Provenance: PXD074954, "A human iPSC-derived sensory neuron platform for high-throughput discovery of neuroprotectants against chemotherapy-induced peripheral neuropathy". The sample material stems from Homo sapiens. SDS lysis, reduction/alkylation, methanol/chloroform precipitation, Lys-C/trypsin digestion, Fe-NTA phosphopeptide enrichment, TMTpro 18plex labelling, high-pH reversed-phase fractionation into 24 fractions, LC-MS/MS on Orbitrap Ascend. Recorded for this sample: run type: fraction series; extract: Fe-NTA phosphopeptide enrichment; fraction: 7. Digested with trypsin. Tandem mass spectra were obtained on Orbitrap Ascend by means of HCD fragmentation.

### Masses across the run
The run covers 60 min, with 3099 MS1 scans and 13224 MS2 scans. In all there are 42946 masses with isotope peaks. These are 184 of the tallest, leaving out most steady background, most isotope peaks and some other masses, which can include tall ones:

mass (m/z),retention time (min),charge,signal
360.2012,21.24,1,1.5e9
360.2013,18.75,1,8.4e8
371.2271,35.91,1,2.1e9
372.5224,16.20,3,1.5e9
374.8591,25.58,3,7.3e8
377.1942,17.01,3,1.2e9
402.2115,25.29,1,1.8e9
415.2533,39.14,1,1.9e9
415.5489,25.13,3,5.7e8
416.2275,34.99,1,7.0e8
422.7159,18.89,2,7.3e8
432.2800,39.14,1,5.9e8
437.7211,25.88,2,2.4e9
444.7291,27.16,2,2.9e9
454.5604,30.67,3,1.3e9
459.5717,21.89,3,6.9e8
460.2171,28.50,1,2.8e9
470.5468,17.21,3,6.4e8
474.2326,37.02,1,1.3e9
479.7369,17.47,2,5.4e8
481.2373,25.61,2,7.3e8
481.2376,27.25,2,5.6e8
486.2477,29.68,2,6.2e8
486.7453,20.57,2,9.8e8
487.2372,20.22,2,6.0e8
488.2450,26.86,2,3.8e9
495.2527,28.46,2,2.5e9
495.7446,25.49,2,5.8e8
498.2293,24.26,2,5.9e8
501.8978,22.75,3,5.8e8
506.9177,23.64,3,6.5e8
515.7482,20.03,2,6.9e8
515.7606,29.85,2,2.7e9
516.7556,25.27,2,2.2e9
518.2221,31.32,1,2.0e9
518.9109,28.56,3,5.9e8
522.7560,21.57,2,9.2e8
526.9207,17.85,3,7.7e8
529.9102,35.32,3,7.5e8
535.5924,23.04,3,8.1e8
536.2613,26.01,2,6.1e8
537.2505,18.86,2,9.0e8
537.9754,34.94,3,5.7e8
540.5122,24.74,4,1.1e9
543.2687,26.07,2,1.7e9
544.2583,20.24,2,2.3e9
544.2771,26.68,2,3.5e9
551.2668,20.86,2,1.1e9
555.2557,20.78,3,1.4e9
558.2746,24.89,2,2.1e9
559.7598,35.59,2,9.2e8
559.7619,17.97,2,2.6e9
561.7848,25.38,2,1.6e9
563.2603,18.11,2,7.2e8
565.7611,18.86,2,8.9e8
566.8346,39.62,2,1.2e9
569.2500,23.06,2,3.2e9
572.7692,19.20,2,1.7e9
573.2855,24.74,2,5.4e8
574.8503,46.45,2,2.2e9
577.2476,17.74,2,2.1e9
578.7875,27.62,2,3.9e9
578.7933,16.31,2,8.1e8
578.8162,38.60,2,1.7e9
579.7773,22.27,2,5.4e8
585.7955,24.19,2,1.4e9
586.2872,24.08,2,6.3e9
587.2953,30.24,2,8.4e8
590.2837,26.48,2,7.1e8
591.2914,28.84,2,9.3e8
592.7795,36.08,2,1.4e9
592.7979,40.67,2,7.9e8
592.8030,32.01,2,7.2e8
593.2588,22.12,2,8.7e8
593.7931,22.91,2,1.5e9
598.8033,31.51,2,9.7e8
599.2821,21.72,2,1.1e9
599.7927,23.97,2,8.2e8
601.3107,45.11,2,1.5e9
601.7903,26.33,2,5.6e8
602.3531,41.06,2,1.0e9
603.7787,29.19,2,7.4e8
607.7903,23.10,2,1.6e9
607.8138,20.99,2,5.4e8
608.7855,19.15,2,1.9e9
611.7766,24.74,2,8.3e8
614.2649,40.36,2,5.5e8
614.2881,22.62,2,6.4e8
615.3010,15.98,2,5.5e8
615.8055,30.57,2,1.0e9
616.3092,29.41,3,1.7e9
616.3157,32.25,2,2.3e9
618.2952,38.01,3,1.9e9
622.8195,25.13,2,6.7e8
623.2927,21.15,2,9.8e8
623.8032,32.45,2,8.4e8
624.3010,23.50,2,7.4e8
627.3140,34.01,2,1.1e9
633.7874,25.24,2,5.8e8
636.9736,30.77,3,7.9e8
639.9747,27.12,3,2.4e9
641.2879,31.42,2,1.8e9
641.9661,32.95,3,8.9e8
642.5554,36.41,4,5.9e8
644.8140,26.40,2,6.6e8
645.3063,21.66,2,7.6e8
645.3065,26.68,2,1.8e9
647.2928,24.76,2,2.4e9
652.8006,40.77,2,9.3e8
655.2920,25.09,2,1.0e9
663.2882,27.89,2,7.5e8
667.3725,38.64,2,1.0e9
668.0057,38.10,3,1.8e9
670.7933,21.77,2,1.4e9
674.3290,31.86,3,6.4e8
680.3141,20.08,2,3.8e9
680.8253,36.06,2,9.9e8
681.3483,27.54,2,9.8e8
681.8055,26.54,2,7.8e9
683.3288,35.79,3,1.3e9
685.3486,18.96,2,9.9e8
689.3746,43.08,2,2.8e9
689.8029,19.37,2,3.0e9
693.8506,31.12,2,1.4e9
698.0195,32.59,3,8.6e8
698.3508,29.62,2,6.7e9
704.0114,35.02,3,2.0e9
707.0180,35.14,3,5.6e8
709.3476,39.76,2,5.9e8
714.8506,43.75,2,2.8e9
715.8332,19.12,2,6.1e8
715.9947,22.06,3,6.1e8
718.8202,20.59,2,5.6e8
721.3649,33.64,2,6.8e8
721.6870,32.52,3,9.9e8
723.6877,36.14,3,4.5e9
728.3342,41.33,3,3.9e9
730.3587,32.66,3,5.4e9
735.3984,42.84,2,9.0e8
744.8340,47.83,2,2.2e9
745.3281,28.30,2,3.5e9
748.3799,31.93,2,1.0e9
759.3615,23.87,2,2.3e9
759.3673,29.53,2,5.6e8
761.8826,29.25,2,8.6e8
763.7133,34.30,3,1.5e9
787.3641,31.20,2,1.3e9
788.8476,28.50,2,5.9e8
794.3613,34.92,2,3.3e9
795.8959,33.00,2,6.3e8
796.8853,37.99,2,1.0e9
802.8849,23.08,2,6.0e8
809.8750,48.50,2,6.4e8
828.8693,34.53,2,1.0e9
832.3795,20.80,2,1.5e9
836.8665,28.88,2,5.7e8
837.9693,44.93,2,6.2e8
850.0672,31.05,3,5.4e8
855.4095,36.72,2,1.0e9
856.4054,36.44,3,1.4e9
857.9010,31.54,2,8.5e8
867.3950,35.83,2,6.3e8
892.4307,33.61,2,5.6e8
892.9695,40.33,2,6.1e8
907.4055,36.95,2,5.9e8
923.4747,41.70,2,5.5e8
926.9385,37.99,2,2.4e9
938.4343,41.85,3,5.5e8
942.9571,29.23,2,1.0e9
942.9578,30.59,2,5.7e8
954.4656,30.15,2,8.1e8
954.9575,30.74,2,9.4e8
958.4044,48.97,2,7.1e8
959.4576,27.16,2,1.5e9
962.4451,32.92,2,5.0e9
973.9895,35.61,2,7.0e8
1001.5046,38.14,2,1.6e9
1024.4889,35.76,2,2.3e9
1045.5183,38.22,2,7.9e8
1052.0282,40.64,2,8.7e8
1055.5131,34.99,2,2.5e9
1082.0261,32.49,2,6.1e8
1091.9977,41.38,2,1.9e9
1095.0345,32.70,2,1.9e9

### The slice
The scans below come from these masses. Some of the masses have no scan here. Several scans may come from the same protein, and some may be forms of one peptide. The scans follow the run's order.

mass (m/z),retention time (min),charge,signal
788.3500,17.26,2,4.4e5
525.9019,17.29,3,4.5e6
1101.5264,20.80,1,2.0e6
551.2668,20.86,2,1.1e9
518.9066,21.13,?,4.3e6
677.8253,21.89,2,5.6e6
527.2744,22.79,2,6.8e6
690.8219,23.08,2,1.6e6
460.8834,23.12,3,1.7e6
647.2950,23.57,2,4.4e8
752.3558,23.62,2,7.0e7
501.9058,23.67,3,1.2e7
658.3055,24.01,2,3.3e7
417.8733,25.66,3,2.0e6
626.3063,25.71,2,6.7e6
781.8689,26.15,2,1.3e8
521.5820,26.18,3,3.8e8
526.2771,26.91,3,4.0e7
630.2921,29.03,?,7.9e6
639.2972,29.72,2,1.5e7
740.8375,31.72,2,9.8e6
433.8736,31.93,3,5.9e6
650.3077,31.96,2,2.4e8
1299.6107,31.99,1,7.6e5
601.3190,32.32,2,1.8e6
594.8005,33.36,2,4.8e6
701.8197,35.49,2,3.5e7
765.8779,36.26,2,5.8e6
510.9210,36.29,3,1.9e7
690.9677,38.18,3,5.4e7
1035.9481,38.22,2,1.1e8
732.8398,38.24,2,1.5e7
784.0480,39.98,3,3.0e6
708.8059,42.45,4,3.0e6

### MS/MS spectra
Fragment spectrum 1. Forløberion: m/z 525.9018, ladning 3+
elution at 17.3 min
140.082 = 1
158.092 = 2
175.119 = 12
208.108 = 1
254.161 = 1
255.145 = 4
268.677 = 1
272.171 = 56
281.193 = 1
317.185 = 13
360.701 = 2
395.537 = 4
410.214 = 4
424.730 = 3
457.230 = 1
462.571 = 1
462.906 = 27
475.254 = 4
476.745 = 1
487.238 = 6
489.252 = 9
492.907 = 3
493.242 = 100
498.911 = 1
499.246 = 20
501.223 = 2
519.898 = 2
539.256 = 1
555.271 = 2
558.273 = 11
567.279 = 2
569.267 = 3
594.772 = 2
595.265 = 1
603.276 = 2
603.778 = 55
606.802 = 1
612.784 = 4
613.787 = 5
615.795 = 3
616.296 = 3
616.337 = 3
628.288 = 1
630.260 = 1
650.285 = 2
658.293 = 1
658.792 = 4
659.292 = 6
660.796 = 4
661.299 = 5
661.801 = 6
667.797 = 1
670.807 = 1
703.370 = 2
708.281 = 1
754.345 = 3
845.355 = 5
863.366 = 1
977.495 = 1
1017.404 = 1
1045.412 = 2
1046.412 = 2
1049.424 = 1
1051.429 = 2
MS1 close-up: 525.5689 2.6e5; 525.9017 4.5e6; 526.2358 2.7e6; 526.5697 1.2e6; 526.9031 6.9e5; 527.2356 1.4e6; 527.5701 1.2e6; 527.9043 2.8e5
Sequence: [+304.2071]-RGDSQEC[+57.0215]S[+79.9663]PR
Match probability: 0.99
Identified fragments:
175.119,y1 +R
272.171,y2 +P
317.185,b3^2 +[+304.2071]-RGD
360.701,b4^2 +S
424.730,b5^2 +Q
977.495,b6 +E
489.252,b6^2
569.267,b7^2 +C[+57.0215]
158.092,y1-NH3
254.161,y2-H2O
255.145,y2-NH3
501.223,y4-H3PO4
630.260,y5-H3PO4
845.355,y7-H3PO4
1017.404,y9-H3PO4
616.337,b3-NH3
703.370,b4-NH3
603.778,b8-H3PO4^2
493.242,parent-H3PO4^3
519.898,parent-H2O^3

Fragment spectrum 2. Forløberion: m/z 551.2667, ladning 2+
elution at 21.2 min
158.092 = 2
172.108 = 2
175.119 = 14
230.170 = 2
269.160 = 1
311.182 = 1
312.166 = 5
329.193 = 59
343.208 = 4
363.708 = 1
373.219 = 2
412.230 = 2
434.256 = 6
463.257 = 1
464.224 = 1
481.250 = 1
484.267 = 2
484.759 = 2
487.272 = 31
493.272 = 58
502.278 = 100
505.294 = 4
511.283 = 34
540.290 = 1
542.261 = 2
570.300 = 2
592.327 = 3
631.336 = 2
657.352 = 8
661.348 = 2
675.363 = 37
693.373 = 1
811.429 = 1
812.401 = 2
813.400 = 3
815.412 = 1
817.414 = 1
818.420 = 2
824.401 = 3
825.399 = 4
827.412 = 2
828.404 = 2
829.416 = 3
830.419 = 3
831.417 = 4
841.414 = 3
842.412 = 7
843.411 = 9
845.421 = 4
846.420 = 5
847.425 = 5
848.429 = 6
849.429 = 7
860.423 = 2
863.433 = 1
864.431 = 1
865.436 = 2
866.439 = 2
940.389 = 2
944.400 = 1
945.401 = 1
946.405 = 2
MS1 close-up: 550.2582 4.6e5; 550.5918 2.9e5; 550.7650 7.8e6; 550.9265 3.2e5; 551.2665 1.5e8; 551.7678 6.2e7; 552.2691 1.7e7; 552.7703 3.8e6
Sequence: [+304.2071]-EAST[+79.9663]PGR
Match probability: 0.98
Identified fragments:
175.119,y1 +R
329.193,y3 +PG
434.256,b1 +[+304.2071]-E
505.294,b2 +A
592.327,b3 +S
158.092,y1-NH3
311.182,y3-H2O
312.166,y3-NH3
412.230,y4-H3PO4
570.300,y6-H3PO4
675.363,b4-H3PO4
502.278,parent-H3PO4^2
542.261,parent-H2O^2

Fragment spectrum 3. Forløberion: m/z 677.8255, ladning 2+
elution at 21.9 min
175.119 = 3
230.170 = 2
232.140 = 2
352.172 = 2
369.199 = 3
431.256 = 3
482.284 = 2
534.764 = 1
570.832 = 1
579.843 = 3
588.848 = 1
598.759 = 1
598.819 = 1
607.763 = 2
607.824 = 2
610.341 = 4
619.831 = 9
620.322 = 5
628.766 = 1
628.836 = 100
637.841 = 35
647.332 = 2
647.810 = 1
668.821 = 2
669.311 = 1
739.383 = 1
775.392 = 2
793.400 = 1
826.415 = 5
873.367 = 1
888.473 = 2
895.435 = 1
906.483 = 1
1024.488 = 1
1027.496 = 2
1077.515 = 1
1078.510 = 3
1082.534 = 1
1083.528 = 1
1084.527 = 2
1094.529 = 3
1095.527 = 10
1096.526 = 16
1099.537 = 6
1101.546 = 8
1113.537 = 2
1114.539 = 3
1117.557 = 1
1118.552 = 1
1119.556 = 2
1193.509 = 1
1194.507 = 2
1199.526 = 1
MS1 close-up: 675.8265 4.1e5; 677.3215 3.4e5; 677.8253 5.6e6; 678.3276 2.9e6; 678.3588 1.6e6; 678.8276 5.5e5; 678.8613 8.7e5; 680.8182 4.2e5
Sequence: [+304.2071]-GS[+79.9663]SEQLHGR
Match probability: 0.98
Identified fragments:
175.119,y1 +R
232.140,y2 +G
369.199,y3 +H
482.284,y4 +L
610.341,y5 +Q
739.383,y6 +E
826.415,y7 +S
873.367,b5
352.172,y3-NH3
895.435,y8-H3PO4
431.256,b2-H3PO4
647.332,b4-H3PO4
775.392,b5-H3PO4
888.473,b6-H3PO4
628.836,parent-H3PO4^2
668.821,parent-H2O^2
669.311,parent-NH3^2

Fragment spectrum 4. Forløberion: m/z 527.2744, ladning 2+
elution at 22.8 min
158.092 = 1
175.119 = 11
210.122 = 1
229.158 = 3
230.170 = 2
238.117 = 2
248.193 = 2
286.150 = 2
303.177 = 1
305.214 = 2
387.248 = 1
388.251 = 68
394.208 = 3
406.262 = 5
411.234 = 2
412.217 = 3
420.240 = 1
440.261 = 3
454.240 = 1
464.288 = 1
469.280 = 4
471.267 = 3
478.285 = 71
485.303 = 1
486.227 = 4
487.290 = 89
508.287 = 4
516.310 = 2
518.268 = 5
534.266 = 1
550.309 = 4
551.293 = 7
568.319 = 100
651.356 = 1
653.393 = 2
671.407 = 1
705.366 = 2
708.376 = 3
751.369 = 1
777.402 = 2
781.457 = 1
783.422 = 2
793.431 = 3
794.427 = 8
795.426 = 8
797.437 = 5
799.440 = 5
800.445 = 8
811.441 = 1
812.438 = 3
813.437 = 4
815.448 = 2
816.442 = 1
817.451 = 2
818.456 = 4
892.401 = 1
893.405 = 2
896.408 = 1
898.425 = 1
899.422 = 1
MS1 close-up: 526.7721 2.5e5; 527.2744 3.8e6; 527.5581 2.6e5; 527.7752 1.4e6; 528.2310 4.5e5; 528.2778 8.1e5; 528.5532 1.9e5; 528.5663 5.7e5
Sequence: unknown

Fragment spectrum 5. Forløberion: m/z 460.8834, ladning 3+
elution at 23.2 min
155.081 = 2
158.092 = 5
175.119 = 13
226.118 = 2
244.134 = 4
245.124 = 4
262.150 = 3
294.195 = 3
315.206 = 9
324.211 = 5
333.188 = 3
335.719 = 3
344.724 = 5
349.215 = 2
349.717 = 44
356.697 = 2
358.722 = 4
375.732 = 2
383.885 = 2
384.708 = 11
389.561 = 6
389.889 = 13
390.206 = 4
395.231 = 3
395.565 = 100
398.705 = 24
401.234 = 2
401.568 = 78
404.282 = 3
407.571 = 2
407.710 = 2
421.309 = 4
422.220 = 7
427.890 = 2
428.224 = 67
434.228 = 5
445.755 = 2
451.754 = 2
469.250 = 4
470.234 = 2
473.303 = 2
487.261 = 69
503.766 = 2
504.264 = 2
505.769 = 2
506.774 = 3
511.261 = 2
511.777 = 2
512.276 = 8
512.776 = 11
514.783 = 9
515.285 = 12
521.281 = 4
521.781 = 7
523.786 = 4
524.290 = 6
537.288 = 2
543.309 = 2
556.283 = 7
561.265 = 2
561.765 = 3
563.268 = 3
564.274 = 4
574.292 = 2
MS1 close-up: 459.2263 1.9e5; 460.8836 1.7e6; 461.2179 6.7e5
Sequence: [+304.2071]-VS[+79.9663]RS[+79.9663]PGASR
Match probability: 0.99
Identified fragments:
175.119,y1 +R
262.150,y2 +S
333.188,y3 +A
390.206,y4 +G
487.261,y5 +P
244.134,y5^2
404.282,b1 +[+304.2071]-V
158.092,y1-NH3
245.124,y2-NH3
469.250,y5-H2O
470.234,y5-NH3
556.283,y6-H3PO4
356.697,y7-H3PO4^2
473.303,b2-H3PO4
315.206,b3-H3PO4^2
398.705,b4-H3PO4^2
511.261,b7-H3PO4^2
428.224,parent-H3PO4^3
226.118,int PGA

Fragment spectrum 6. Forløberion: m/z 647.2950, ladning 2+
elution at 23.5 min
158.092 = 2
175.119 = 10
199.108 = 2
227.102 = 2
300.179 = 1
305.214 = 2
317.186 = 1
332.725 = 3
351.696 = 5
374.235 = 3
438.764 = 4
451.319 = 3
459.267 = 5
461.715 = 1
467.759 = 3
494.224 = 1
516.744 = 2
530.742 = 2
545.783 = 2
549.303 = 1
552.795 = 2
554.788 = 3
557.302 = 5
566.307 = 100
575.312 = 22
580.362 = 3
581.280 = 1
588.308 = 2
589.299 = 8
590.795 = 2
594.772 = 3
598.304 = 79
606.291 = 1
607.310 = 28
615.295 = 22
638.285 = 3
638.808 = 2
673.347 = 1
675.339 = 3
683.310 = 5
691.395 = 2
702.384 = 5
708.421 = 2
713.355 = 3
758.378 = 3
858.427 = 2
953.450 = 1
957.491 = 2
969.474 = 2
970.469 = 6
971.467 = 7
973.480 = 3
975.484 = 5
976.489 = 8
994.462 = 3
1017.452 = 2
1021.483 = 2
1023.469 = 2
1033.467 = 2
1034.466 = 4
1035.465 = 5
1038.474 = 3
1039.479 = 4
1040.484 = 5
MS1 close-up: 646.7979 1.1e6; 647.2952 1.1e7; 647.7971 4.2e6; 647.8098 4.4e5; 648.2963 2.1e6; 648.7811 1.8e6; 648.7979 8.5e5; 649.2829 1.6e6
Sequence: [+304.2071]-S[+79.9663]M[+15.9949]SENAVR
Match probability: 0.98
Identified fragments:
175.119,y1 +R
459.267,y4 +NAV
588.308,y5 +E
675.339,y6 +S
158.092,y1-NH3
758.378,y7-CH4SO
1021.483,b7-H3PO4
598.304,parent-H3PO4^2
615.295,parent-CH4SO^2
638.285,parent-H2O^2
305.214,intact tag

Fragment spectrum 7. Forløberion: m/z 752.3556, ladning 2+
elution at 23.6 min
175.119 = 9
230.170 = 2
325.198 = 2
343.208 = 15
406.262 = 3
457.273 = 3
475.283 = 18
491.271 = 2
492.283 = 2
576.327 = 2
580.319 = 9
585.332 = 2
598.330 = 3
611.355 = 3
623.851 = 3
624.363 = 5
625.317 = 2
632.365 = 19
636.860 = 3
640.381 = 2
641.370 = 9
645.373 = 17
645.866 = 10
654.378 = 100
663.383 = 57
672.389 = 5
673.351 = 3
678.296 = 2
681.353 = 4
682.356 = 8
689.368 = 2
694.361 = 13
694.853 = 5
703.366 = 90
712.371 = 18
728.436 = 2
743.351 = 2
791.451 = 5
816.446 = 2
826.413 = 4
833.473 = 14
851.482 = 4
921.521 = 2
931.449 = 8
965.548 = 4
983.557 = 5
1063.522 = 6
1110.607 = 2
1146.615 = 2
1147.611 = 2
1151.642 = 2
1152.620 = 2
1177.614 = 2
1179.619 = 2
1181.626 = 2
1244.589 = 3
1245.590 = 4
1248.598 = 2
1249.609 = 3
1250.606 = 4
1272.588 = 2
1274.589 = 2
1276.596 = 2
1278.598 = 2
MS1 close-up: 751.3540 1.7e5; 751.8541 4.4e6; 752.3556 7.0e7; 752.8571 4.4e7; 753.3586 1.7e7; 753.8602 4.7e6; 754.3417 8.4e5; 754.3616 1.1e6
Sequence: [+304.2071]-TS[+79.9663]PRPAS[+79.9663]PAR
Match probability: 0.99
Identified fragments:
175.119,y1 +R
343.208,y3 +PA
678.296,y6 +PAS[+79.9663]
931.449,y8 +PR
406.262,b1 +[+304.2071]-T
826.413,b4 +S[+79.9663]PR
325.198,y3-H2O
580.319,y6-H3PO4
833.473,y8-H3PO4
475.283,b2-H3PO4
728.436,b4-H3PO4
1063.522,b7-H3PO4
703.366,parent-H3PO4^2
743.351,parent-H2O^2

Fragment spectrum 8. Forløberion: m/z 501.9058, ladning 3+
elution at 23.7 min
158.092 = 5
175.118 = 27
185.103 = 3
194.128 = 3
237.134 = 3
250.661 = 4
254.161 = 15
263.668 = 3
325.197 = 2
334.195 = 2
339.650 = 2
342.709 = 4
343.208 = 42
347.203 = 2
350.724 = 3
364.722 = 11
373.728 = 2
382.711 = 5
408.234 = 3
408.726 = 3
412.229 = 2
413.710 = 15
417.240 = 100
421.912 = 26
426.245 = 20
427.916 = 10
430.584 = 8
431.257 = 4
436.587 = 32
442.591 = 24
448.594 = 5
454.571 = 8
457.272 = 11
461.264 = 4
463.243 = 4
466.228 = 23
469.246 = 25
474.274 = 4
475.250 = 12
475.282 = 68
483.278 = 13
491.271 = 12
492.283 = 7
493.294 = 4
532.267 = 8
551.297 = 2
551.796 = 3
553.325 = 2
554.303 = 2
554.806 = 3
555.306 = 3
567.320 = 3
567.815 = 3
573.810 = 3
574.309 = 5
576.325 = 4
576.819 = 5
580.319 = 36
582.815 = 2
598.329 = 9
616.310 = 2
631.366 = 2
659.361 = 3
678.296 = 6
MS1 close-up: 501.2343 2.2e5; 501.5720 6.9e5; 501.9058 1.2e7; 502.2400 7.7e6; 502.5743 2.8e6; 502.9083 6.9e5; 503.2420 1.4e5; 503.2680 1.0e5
The same neutral mass as scan 7, at another charge and at about the same time. The peaks in common include that scan's y1, y3 and y6.
Sequence: [+304.2071]-TS[+79.9663]PRPAS[+79.9663]PAR
Match probability: 0.98
Identified fragments:
175.118,y1 +R
343.208,y3 +PA
678.296,y6 +PAS[+79.9663]
339.650,y6^2
466.228,y8^2 +PR
413.710,b4^2
158.092,y1-NH3
325.197,y3-H2O
412.229,y4-H3PO4
580.319,y6-H3PO4
417.240,y8-H3PO4^2
475.282,b2-H3PO4
364.722,b4-H3PO4^2
532.267,b7-H3PO4^2
616.310,b9-H3PO4^2
469.246,parent-H3PO4^3
254.161,int PR

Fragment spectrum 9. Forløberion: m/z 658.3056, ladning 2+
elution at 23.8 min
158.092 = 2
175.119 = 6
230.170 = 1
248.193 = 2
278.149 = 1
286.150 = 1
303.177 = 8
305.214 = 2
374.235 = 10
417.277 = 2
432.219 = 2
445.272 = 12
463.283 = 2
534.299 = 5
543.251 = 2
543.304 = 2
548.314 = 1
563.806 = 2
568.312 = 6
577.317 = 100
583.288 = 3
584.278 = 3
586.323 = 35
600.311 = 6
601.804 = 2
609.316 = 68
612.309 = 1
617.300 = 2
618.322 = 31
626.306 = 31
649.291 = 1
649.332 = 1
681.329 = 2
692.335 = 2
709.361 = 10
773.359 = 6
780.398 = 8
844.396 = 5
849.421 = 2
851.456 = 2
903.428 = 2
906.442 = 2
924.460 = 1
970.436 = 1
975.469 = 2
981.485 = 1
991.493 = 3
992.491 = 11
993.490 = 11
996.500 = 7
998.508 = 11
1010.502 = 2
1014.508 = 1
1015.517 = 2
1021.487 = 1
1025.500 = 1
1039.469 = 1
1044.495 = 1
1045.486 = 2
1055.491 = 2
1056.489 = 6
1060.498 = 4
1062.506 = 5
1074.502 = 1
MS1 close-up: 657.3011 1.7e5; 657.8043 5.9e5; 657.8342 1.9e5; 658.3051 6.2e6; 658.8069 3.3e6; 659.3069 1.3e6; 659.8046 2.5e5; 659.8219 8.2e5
Sequence: [+304.2071]-S[+79.9663]APPM[+15.9949]EGAR
Match probability: 0.99
Identified fragments:
175.119,y1 +R
303.177,y3 +GA
432.219,y4 +E
773.359,y7 +PPM[+15.9949]
844.396,y8 +A
543.251,b2 +[+304.2071]-S[+79.9663]A
158.092,y1-NH3
286.150,y3-NH3
709.361,y7-CH4SO
780.398,y8-CH4SO
445.272,b2-H3PO4
612.309,a3
609.316,parent-H3PO4^2
626.306,parent-CH4SO^2
305.214,intact tag

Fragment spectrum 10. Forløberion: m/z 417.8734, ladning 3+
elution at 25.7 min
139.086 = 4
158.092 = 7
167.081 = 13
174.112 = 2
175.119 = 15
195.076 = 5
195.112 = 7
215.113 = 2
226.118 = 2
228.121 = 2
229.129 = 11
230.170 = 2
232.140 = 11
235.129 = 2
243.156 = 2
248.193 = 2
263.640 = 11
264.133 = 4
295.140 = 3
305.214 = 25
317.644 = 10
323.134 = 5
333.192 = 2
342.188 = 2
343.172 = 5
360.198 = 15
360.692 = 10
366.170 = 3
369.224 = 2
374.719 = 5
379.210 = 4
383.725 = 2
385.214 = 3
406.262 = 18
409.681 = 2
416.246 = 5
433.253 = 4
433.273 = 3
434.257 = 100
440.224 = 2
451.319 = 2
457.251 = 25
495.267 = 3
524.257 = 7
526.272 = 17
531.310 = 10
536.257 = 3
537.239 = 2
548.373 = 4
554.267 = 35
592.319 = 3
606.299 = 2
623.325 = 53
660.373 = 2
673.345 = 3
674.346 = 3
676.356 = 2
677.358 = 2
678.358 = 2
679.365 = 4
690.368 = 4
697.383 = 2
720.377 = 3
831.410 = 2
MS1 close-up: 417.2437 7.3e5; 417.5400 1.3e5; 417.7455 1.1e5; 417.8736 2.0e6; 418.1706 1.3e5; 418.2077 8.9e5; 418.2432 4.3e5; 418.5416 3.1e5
Sequence: [+304.2071]-EPPS[+79.9663]PQGR
Match probability: 0.99
Identified fragments:
175.119,y1 +R
232.140,y2 +G
360.198,y3 +Q
457.251,y4 +P
229.129,y4^2
409.681,y7^2 +PPS[+79.9663]
434.257,b1 +[+304.2071]-E
531.310,b2 +P
158.092,y1-NH3
215.113,y2-NH3
342.188,y3-H2O
343.172,y3-NH3
440.224,y4-NH3
526.272,y5-H3PO4
263.640,y5-H3PO4^2
623.325,y6-H3PO4
720.377,y7-H3PO4
360.692,y7-H3PO4^2
697.383,b4-H3PO4
406.262,a1
385.214,parent-H3PO4^3
195.112,int PP
226.118,int PQ
305.214,intact tag

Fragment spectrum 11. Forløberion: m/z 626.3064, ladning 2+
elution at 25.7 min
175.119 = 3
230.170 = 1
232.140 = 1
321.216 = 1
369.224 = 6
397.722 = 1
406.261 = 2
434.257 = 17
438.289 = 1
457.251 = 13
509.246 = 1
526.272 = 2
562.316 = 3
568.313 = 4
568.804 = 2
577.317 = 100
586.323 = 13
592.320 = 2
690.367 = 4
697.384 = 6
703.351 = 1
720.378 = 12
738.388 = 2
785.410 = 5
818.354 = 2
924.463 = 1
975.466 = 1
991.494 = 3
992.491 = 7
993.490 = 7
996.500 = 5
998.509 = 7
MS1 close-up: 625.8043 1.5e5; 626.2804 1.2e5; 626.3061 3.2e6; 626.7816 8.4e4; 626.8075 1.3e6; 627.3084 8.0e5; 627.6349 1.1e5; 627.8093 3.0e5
Same neutral mass as scan 10, in a different charge state and at about the same time. Shared peaks include scan 10's b1, y1, y2 and y4.
Sequence: [+304.2071]-EPPS[+79.9663]PQGR
Match probability: 0.99
Identified fragments:
175.119,y1 +R
232.140,y2 +G
457.251,y4 +PQ
818.354,y7 +PPS[+79.9663]
434.257,b1 +[+304.2071]-E
526.272,y5-H3PO4
720.378,y7-H3PO4
697.384,b4-H3PO4
406.261,a1
577.317,parent-H3PO4^2

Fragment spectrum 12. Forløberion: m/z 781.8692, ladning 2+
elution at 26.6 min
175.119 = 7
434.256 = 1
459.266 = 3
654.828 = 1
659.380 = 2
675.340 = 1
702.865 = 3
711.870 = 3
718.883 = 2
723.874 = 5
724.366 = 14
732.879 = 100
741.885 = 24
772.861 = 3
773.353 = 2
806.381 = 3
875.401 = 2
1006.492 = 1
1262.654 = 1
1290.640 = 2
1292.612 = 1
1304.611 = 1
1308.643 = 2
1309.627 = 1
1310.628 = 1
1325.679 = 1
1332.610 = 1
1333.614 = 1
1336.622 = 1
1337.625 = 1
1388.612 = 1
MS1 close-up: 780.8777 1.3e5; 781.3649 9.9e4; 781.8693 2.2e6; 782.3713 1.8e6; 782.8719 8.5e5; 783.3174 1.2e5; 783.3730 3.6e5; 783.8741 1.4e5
Against scan 6, this peptide measures about 269.15 Da heavier. The peaks in common include scan 6's y1, y4 and y6.
Sequence: [+304.2071]-ERS[+79.9663]MSENAVR
Match probability: 0.99
Identified fragments:
175.119,y1 +R
459.266,y4 +NAV
675.340,y6 +SE
806.381,y7 +M
434.256,b1 +[+304.2071]-E
1388.612,b9
875.401,y8-H3PO4
659.380,b3-H3PO4
1006.492,b6-H3PO4
1290.640,b9-H3PO4
732.879,parent-H3PO4^2
772.861,parent-H2O^2
773.353,parent-NH3^2

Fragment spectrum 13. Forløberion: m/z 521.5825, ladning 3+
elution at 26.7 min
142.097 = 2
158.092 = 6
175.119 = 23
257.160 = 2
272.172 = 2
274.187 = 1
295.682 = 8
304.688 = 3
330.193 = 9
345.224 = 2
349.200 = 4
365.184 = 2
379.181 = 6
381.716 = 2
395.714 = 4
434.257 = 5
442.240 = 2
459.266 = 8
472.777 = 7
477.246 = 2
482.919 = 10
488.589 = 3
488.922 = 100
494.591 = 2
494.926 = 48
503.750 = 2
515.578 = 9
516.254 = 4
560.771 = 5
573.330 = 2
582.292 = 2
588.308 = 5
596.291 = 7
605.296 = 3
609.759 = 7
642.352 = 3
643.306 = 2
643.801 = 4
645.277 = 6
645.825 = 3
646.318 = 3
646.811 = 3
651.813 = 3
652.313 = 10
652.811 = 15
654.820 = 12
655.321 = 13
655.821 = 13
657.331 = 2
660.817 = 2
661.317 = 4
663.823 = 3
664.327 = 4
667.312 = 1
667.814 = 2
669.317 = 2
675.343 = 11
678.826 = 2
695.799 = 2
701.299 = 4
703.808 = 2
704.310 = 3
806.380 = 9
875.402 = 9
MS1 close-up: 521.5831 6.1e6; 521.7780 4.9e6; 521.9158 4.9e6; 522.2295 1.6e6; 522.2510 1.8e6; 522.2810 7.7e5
Same neutral mass as scan 12, at another charge and at about the same time. Recurring here: scan 12's b1, y1, y4, y6 and y7.
Sequence: [+304.2071]-ERS[+79.9663]MSENAVR
Match probability: 0.99
Identified fragments:
175.119,y1 +R
274.187,y2 +V
345.224,y3 +A
459.266,y4 +N
588.308,y5 +E
675.343,y6 +S
806.380,y7 +M
434.257,b1 +[+304.2071]-E
295.682,b2^2 +R
379.181,b3^2 +S[+79.9663]
609.759,b7^2
645.277,b8^2 +A
158.092,y1-NH3
257.160,y2-NH3
442.240,y4-NH3
657.331,y6-H2O
875.402,y8-H3PO4
516.254,y9-H3PO4^2
573.330,b2-NH3
330.193,b3-H3PO4^2
395.714,b4-H3PO4^2
503.750,b6-H3PO4^2
560.771,b7-H3PO4^2
596.291,b8-H3PO4^2
645.825,b9-H3PO4^2
488.922,parent-H3PO4^3
515.578,parent-H2O^3

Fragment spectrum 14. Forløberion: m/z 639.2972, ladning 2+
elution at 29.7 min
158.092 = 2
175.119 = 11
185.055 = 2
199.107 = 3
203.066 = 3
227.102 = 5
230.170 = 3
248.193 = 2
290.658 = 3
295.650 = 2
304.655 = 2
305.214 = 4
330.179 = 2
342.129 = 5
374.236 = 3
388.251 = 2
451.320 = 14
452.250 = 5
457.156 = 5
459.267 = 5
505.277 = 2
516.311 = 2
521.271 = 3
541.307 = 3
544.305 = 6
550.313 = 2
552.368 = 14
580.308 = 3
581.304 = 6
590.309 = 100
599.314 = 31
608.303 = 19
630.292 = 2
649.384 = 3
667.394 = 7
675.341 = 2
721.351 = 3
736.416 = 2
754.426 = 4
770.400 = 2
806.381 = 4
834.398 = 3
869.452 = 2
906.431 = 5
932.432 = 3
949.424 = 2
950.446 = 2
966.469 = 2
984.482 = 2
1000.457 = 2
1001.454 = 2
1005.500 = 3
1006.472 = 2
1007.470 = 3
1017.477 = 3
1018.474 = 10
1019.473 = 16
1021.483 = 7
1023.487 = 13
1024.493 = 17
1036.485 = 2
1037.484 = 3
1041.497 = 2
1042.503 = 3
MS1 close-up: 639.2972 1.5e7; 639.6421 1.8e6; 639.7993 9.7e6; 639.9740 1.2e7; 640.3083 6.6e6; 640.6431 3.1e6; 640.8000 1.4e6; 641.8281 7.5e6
Relative to scan 6, this peptide measures about 16.00 Da lighter. The peaks in common include scan 6's y1, y4 and y6.
Sequence: [+304.2071]-S[+79.9663]MSENAVR
Match probability: 0.99
Identified fragments:
175.119,y1 +R
459.267,y4 +NAV
675.341,y6 +SE
806.381,y7 +M
158.092,y1-NH3
505.277,b2-H3PO4
721.351,b4-H3PO4
906.431,b6-H3PO4
1005.500,b7-H3PO4
590.309,parent-H3PO4^2
630.292,parent-H2O^2
305.214,intact tag

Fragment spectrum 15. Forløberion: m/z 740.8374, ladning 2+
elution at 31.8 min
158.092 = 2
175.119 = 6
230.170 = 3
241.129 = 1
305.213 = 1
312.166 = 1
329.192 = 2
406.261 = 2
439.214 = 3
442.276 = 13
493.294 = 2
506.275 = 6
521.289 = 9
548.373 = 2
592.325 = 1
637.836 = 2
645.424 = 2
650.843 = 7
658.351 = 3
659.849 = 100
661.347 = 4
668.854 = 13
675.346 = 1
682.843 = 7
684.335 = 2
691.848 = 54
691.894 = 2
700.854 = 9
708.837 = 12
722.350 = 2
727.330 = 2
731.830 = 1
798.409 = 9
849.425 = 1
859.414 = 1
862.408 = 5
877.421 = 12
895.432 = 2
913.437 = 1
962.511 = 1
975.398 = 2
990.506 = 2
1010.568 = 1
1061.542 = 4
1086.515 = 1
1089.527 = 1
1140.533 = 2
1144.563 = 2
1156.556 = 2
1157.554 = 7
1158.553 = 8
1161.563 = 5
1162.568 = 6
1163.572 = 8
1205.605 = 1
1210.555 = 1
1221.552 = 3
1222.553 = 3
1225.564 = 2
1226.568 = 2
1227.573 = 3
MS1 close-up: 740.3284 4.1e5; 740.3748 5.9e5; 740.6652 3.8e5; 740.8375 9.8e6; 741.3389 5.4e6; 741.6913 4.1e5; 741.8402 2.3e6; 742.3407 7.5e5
Sequence: [+304.2071]-TDAS[+79.9663]TDLAM[+15.9949]R
Match probability: 0.98
Identified fragments:
175.119,y1 +R
506.275,y4 +LAM[+15.9949]
722.350,y6 +TD
406.261,b1 +[+304.2071]-T
521.289,b2 +D
592.325,b3 +A
975.398,b6 +S[+79.9663]TD
158.092,y1-NH3
329.192,y3-CH4SO
442.276,y4-CH4SO
658.351,y6-CH4SO
862.408,y8-H3PO4
661.347,b4-H3PO4
877.421,b6-H3PO4
990.506,b7-H3PO4
1061.542,b8-H3PO4
493.294,a2
691.848,parent-H3PO4^2
708.837,parent-CH4SO^2
731.830,parent-H2O^2
305.213,intact tag

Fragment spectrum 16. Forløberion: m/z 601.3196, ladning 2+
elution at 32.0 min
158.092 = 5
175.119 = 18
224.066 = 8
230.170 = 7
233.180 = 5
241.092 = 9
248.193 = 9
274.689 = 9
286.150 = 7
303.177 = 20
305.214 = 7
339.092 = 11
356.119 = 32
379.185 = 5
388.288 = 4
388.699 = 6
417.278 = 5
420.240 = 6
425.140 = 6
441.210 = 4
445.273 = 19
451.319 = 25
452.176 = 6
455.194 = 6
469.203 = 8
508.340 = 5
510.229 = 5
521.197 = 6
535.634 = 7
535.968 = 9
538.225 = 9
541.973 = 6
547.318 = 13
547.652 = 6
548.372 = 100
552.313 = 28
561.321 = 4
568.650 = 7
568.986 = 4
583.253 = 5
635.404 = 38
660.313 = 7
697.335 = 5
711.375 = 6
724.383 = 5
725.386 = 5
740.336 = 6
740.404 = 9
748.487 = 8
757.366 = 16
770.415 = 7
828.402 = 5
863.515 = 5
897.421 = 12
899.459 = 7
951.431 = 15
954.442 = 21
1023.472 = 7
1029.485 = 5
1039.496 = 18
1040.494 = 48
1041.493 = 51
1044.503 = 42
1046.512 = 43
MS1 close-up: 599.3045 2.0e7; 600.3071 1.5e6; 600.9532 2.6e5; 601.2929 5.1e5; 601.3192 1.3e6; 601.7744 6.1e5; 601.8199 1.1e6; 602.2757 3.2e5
Sequence: [+304.2071]-S[-18.0106]APPMEGAR
Match probability: 0.40
Identified fragments:
175.119,y1 +R
303.177,y3 +GA
660.313,y6 +PME
757.366,y7 +P
379.185,y7^2
828.402,y8 +A
445.273,b2 +[+304.2071]-S[-18.0106]A
770.415,b5 +PPM
899.459,b6 +E
158.092,y1-NH3
286.150,y3-NH3
740.336,y7-NH3
417.278,a2
305.214,intact tag

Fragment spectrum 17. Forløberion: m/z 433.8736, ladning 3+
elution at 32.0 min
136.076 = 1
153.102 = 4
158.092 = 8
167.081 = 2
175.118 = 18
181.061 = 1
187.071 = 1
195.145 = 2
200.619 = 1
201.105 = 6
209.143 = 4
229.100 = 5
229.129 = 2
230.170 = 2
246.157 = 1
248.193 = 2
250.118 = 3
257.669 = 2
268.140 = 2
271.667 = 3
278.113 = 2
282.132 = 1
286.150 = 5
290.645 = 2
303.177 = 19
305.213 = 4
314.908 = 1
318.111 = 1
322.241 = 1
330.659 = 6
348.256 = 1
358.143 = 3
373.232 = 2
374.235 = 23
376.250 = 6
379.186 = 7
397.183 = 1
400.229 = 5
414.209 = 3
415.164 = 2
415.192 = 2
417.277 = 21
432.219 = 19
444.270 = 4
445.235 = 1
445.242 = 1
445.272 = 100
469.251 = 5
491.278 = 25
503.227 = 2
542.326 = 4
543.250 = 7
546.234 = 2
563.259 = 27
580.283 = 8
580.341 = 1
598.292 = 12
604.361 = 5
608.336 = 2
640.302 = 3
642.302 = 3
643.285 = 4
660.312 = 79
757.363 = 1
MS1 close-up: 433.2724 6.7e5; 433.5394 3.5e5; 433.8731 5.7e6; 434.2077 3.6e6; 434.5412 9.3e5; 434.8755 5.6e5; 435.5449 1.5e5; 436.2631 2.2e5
Against scan 9, this peptide measures about 16.00 Da lighter. Shared peaks include scan 9's b2, y1, y3 and y4. Shifted by that mass: that scan's y7 to 757.363.
Sequence: [+304.2071]-S[+79.9663]APPMEGAR
Match probability: 0.99
Identified fragments:
175.118,y1 +R
246.157,y2 +A
303.177,y3 +G
432.219,y4 +E
563.259,y5 +M
282.132,y5^2
660.312,y6 +P
330.659,y6^2
757.363,y7 +P
379.186,y7^2
543.250,b2 +[+304.2071]-S[+79.9663]A
640.302,b3 +P
158.092,y1-NH3
229.129,y2-NH3
286.150,y3-NH3
414.209,y4-H2O
415.192,y4-NH3
546.234,y5-NH3
642.302,y6-H2O
643.285,y6-NH3
445.272,b2-H3PO4
542.326,b3-H3PO4
187.071,int EG
201.105,int PM-CO
229.100,int PM
318.111,int MEG
358.143,int PME
415.164,int PMEG
305.213,intact tag

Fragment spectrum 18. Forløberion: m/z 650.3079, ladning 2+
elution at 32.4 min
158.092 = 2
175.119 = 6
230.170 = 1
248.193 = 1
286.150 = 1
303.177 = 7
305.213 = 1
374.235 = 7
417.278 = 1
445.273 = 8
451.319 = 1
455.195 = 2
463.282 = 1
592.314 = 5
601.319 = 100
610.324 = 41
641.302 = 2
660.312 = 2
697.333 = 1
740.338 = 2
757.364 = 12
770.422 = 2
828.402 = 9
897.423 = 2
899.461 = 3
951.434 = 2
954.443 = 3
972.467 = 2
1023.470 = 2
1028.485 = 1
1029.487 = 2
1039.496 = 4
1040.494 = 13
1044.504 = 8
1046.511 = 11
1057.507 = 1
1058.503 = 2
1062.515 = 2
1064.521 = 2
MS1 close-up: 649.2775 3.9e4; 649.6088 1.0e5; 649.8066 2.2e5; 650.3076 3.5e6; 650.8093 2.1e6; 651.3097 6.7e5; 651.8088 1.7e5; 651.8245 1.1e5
Same neutral mass as scan 17, at another charge and at about the same time. Shared peaks include scan 17's y1, y3, y6 and y7.
Sequence: [+304.2071]-S[+79.9663]APPMEGAR
Match probability: 0.99
Identified fragments:
175.119,y1 +R
303.177,y3 +GA
660.312,y6 +PME
757.364,y7 +P
828.402,y8 +A
158.092,y1-NH3
286.150,y3-NH3
740.338,y7-NH3
445.273,b2-H3PO4
770.422,b5-H3PO4
899.461,b6-H3PO4
601.319,parent-H3PO4^2
641.302,parent-H2O^2
455.195,int PPME
305.213,intact tag

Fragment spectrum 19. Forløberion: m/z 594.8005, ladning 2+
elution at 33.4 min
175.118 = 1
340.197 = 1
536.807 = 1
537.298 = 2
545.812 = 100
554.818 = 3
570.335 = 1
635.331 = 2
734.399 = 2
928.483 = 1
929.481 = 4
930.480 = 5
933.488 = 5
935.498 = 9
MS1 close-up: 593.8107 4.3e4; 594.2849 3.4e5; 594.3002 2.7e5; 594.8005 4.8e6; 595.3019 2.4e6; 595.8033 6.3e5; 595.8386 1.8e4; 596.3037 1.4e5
Sequence: [+304.2071]-SENVLS[+79.9663]R
Match probability: 0.99
Identified fragments:
175.118,y1 +R
635.331,b3 +[+304.2071]-SEN
734.399,b4 +V
570.335,y5-H3PO4
545.812,parent-H3PO4^2

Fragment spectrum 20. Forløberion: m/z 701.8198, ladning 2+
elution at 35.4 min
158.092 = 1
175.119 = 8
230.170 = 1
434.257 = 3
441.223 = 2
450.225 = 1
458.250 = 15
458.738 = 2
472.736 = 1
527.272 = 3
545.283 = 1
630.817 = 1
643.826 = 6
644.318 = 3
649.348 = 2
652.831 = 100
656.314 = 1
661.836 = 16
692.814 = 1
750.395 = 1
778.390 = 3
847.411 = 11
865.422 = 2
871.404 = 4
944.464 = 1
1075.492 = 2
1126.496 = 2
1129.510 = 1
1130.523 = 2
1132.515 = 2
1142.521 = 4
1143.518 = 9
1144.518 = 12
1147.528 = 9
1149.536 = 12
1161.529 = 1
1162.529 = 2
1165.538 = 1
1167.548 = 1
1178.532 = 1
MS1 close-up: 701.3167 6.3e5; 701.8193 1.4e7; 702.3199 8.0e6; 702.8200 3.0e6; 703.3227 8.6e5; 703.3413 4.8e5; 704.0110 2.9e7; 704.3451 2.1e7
Sequence: [+304.2071]-ETNES[+79.9663]PWR
Match probability: 0.99
Identified fragments:
175.119,y1 +R
458.250,y3 +PW
434.257,b1 +[+304.2071]-E
649.348,b3 +TN
778.390,b4 +E
158.092,y1-NH3
441.223,y3-NH3
527.272,y4-H3PO4
656.314,y5-H3PO4
871.404,y7-H3PO4
847.411,b5-H3PO4
944.464,b6-H3PO4
750.395,a4
652.831,parent-H3PO4^2
692.814,parent-H2O^2

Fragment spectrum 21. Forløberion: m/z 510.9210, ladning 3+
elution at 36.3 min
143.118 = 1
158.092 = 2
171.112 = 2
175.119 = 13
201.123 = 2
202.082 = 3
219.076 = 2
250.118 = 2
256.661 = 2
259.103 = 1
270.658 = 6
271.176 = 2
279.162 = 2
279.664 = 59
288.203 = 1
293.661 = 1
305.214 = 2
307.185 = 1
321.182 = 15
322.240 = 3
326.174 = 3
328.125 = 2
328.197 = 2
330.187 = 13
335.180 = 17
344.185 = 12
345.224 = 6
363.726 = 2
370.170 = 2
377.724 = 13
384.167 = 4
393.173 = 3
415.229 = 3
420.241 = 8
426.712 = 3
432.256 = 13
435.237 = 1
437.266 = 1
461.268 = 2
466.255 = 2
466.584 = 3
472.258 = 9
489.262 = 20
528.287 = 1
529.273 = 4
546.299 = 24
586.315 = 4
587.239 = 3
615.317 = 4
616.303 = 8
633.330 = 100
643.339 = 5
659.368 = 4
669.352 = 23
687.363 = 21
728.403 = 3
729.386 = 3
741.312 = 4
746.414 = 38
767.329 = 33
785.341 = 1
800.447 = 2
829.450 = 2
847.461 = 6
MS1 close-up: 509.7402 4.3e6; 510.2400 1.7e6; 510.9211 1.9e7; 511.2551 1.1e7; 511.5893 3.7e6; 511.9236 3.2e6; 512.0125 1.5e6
Sequence: [+304.2071]-DS[+79.9663]PTLSNSGIR
Match probability: 0.99
Identified fragments:
175.119,y1 +R
288.203,y2 +I
345.224,y3 +G
432.256,y4 +S
546.299,y5 +N
633.330,y6 +S
746.414,y7 +L
847.461,y8 +T
420.241,b1 +[+304.2071]-D
587.239,b2 +S[+79.9663]
785.341,b4 +PT
158.092,y1-NH3
271.176,y2-NH3
328.197,y3-NH3
415.229,y4-NH3
528.287,y5-H2O
529.273,y5-NH3
615.317,y6-H2O
616.303,y6-NH3
728.403,y7-H2O
729.386,y7-NH3
829.450,y8-H2O
489.262,b2-H3PO4
586.315,b3-H3PO4
687.363,b4-H3PO4
767.329,b4-H2O
800.447,b5-H3PO4
143.118,int GI-CO
171.112,int GI
201.123,int LS
202.082,int SN
259.103,int NSG
305.214,intact tag

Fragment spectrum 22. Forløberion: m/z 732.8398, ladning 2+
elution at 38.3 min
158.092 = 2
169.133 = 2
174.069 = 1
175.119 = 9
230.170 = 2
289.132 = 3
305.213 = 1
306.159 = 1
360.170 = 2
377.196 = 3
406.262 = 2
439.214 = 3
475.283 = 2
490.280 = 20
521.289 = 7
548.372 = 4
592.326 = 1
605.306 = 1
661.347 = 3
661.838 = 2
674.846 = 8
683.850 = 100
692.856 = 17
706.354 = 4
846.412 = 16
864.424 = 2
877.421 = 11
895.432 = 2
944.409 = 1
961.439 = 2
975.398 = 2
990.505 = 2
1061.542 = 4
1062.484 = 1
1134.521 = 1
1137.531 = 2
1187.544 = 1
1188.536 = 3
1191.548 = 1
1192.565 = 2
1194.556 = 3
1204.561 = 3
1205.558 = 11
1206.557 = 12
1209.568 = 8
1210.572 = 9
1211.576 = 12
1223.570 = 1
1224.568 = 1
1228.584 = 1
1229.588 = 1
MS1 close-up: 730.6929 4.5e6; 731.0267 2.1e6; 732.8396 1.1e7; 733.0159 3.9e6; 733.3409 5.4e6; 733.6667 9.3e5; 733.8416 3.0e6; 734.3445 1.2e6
Relative to scan 15, the neutral mass is about 16.00 Da lighter. Shared peaks include scan 15's b1, b2, b3, b6 and y1. Moved by the same mass: that scan's y4 to 490.280, y6 to 706.354.
Sequence: [+304.2071]-TDAS[+79.9663]TDLAMR
Match probability: 0.98
Identified fragments:
175.119,y1 +R
306.159,y2 +M
377.196,y3 +A
490.280,y4 +L
605.306,y5 +D
706.354,y6 +T
406.262,b1 +[+304.2071]-T
521.289,b2 +D
592.326,b3 +A
975.398,b6 +S[+79.9663]TD
158.092,y1-NH3
289.132,y2-NH3
360.170,y3-NH3
846.412,y8-H3PO4
961.439,y9-H3PO4
661.347,b4-H3PO4
877.421,b6-H3PO4
990.505,b7-H3PO4
1061.542,b8-H3PO4
683.850,parent-H3PO4^2
305.213,intact tag

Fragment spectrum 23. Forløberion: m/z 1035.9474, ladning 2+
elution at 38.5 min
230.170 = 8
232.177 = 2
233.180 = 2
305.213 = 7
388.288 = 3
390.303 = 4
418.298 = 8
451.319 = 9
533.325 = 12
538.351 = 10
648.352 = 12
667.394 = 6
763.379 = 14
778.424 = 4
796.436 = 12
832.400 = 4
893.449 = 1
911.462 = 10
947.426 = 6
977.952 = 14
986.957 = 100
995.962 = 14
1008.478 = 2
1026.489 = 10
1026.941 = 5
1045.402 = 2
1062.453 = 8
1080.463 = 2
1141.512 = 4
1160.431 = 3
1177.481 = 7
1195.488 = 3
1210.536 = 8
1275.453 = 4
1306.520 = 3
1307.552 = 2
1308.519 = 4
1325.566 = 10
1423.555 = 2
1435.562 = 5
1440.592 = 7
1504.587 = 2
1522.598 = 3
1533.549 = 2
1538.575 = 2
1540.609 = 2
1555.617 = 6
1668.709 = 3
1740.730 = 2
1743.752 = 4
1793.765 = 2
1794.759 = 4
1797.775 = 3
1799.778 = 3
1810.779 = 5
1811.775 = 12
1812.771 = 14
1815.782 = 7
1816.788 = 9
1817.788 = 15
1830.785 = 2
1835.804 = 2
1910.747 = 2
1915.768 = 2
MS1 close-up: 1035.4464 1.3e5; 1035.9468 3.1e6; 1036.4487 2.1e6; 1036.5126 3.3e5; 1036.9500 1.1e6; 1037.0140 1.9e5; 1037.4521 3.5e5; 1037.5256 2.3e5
Sequence: [+304.2071]-LDDDS[+79.9663]DDDEESK[+304.2071]
Match probability: 0.99
Identified fragments:
451.319,y1 +K[+304.2071]
538.351,y2 +S
667.394,y3 +E
796.436,y4 +E
911.462,y5 +D
1026.489,y6 +D
1141.512,y7 +D
1308.519,y8 +S[+79.9663]
1423.555,y9 +D
1538.575,y10 +D
418.298,b1 +[+304.2071]-L
533.325,b2 +D
648.352,b3 +D
763.379,b4 +D
1045.402,b6 +S[+79.9663]D
1160.431,b7 +D
1275.453,b8 +D
1533.549,b10 +EE
778.424,y4-H2O
893.449,y5-H2O
1008.478,y6-H2O
1210.536,y8-H3PO4
1325.566,y9-H3PO4
1440.592,y10-H3PO4
1555.617,y11-H3PO4
832.400,b5-H3PO4
947.426,b6-H3PO4
1062.453,b7-H3PO4
1177.481,b8-H3PO4
1306.520,b9-H3PO4
1435.562,b10-H3PO4
1522.598,b11-H3PO4
390.303,a1
986.957,parent-H3PO4^2
1026.941,parent-H2O^2
305.213,intact tag

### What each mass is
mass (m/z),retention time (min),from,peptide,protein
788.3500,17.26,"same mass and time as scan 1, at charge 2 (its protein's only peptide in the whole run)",[+304.2071]-RGDSQEC[+57.0215]S[+79.9663]PR,CHAF1A (rests on one peptide)
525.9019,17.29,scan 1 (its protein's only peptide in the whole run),[+304.2071]-RGDSQEC[+57.0215]S[+79.9663]PR,CHAF1A (rests on one peptide)
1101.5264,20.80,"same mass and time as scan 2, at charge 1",[+304.2071]-EAST[+79.9663]PGR,CCDC88C
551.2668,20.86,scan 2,[+304.2071]-EAST[+79.9663]PGR,CCDC88C
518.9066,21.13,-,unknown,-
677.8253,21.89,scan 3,[+304.2071]-GS[+79.9663]SEQLHGR,CCDC88C
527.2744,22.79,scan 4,unknown,-
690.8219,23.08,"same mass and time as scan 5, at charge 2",[+304.2071]-VS[+79.9663]RS[+79.9663]PGASR,SFSWAP
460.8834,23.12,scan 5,[+304.2071]-VS[+79.9663]RS[+79.9663]PGASR,SFSWAP
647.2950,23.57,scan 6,[+304.2071]-S[+79.9663]M[+15.9949]SENAVR,MFF (or a close relative)
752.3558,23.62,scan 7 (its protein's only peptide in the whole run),[+304.2071]-TS[+79.9663]PRPAS[+79.9663]PAR,SETD1A (rests on one peptide)
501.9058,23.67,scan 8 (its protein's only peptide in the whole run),[+304.2071]-TS[+79.9663]PRPAS[+79.9663]PAR,SETD1A (rests on one peptide)
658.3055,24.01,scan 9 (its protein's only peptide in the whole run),[+304.2071]-S[+79.9663]APPM[+15.9949]EGAR,PTOV1 (rests on one peptide)
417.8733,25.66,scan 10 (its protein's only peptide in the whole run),[+304.2071]-EPPS[+79.9663]PQGR,MADD (rests on one peptide)
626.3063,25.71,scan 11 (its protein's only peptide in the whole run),[+304.2071]-EPPS[+79.9663]PQGR,MADD (rests on one peptide)
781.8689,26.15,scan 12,[+304.2071]-ERS[+79.9663]MSENAVR,MFF (or a close relative)
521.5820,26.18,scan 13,[+304.2071]-ERS[+79.9663]MSENAVR,MFF (or a close relative)
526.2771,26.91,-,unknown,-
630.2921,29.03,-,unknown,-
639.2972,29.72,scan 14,[+304.2071]-S[+79.9663]MSENAVR,MFF (or a close relative)
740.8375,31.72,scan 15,[+304.2071]-TDAS[+79.9663]TDLAM[+15.9949]R,CCDC88C
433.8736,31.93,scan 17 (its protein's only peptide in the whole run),[+304.2071]-S[+79.9663]APPMEGAR,PTOV1 (rests on one peptide)
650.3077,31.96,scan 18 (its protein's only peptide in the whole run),[+304.2071]-S[+79.9663]APPMEGAR,PTOV1 (rests on one peptide)
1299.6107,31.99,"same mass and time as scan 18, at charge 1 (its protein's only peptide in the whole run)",[+304.2071]-S[+79.9663]APPMEGAR,PTOV1 (rests on one peptide)
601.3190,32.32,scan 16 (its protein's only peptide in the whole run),[+304.2071]-S[-18.0106]APPMEGAR (only a guess),"PTOV1, if the peptide is right (rests on one peptide)"
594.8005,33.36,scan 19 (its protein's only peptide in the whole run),[+304.2071]-SENVLS[+79.9663]R,PSD2 (rests on one peptide)
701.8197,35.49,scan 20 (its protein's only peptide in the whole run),[+304.2071]-ETNES[+79.9663]PWR,NR3C1 (rests on one peptide)
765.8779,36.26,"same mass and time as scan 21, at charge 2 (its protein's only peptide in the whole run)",[+304.2071]-DS[+79.9663]PTLSNSGIR,ATP13A1 (rests on one peptide)
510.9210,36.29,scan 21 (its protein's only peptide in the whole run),[+304.2071]-DS[+79.9663]PTLSNSGIR,ATP13A1 (rests on one peptide)
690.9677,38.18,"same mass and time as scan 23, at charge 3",[+304.2071]-LDDDS[+79.9663]DDDEESK[+304.2071],SFSWAP
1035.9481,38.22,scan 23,[+304.2071]-LDDDS[+79.9663]DDDEESK[+304.2071],SFSWAP
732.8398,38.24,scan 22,[+304.2071]-TDAS[+79.9663]TDLAMR,CCDC88C
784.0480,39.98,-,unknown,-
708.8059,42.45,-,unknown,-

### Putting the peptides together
- Scans 2, 3, 15 and 22: 3 peptides of Protein Daple (CCDC88C, Q9P219). These scans cover residues 1500-1509, 1590-1598 and 1619-1625 of its 2028 residues.
- Scans 5 and 23: 2 peptides of Splicing factor, suppressor of white-apricot homolog (SFSWAP, Q12872). These scans cover residues 600-611 and 831-839 of its 951 residues.
- Scans 6, 12, 13 and 14: 2 peptides of Isoform 2 of Mitochondrial fission factor (MFF, Q9GZY8-2). These scans cover residues 127-136 of its 291 residues. Each could also come from a close relative.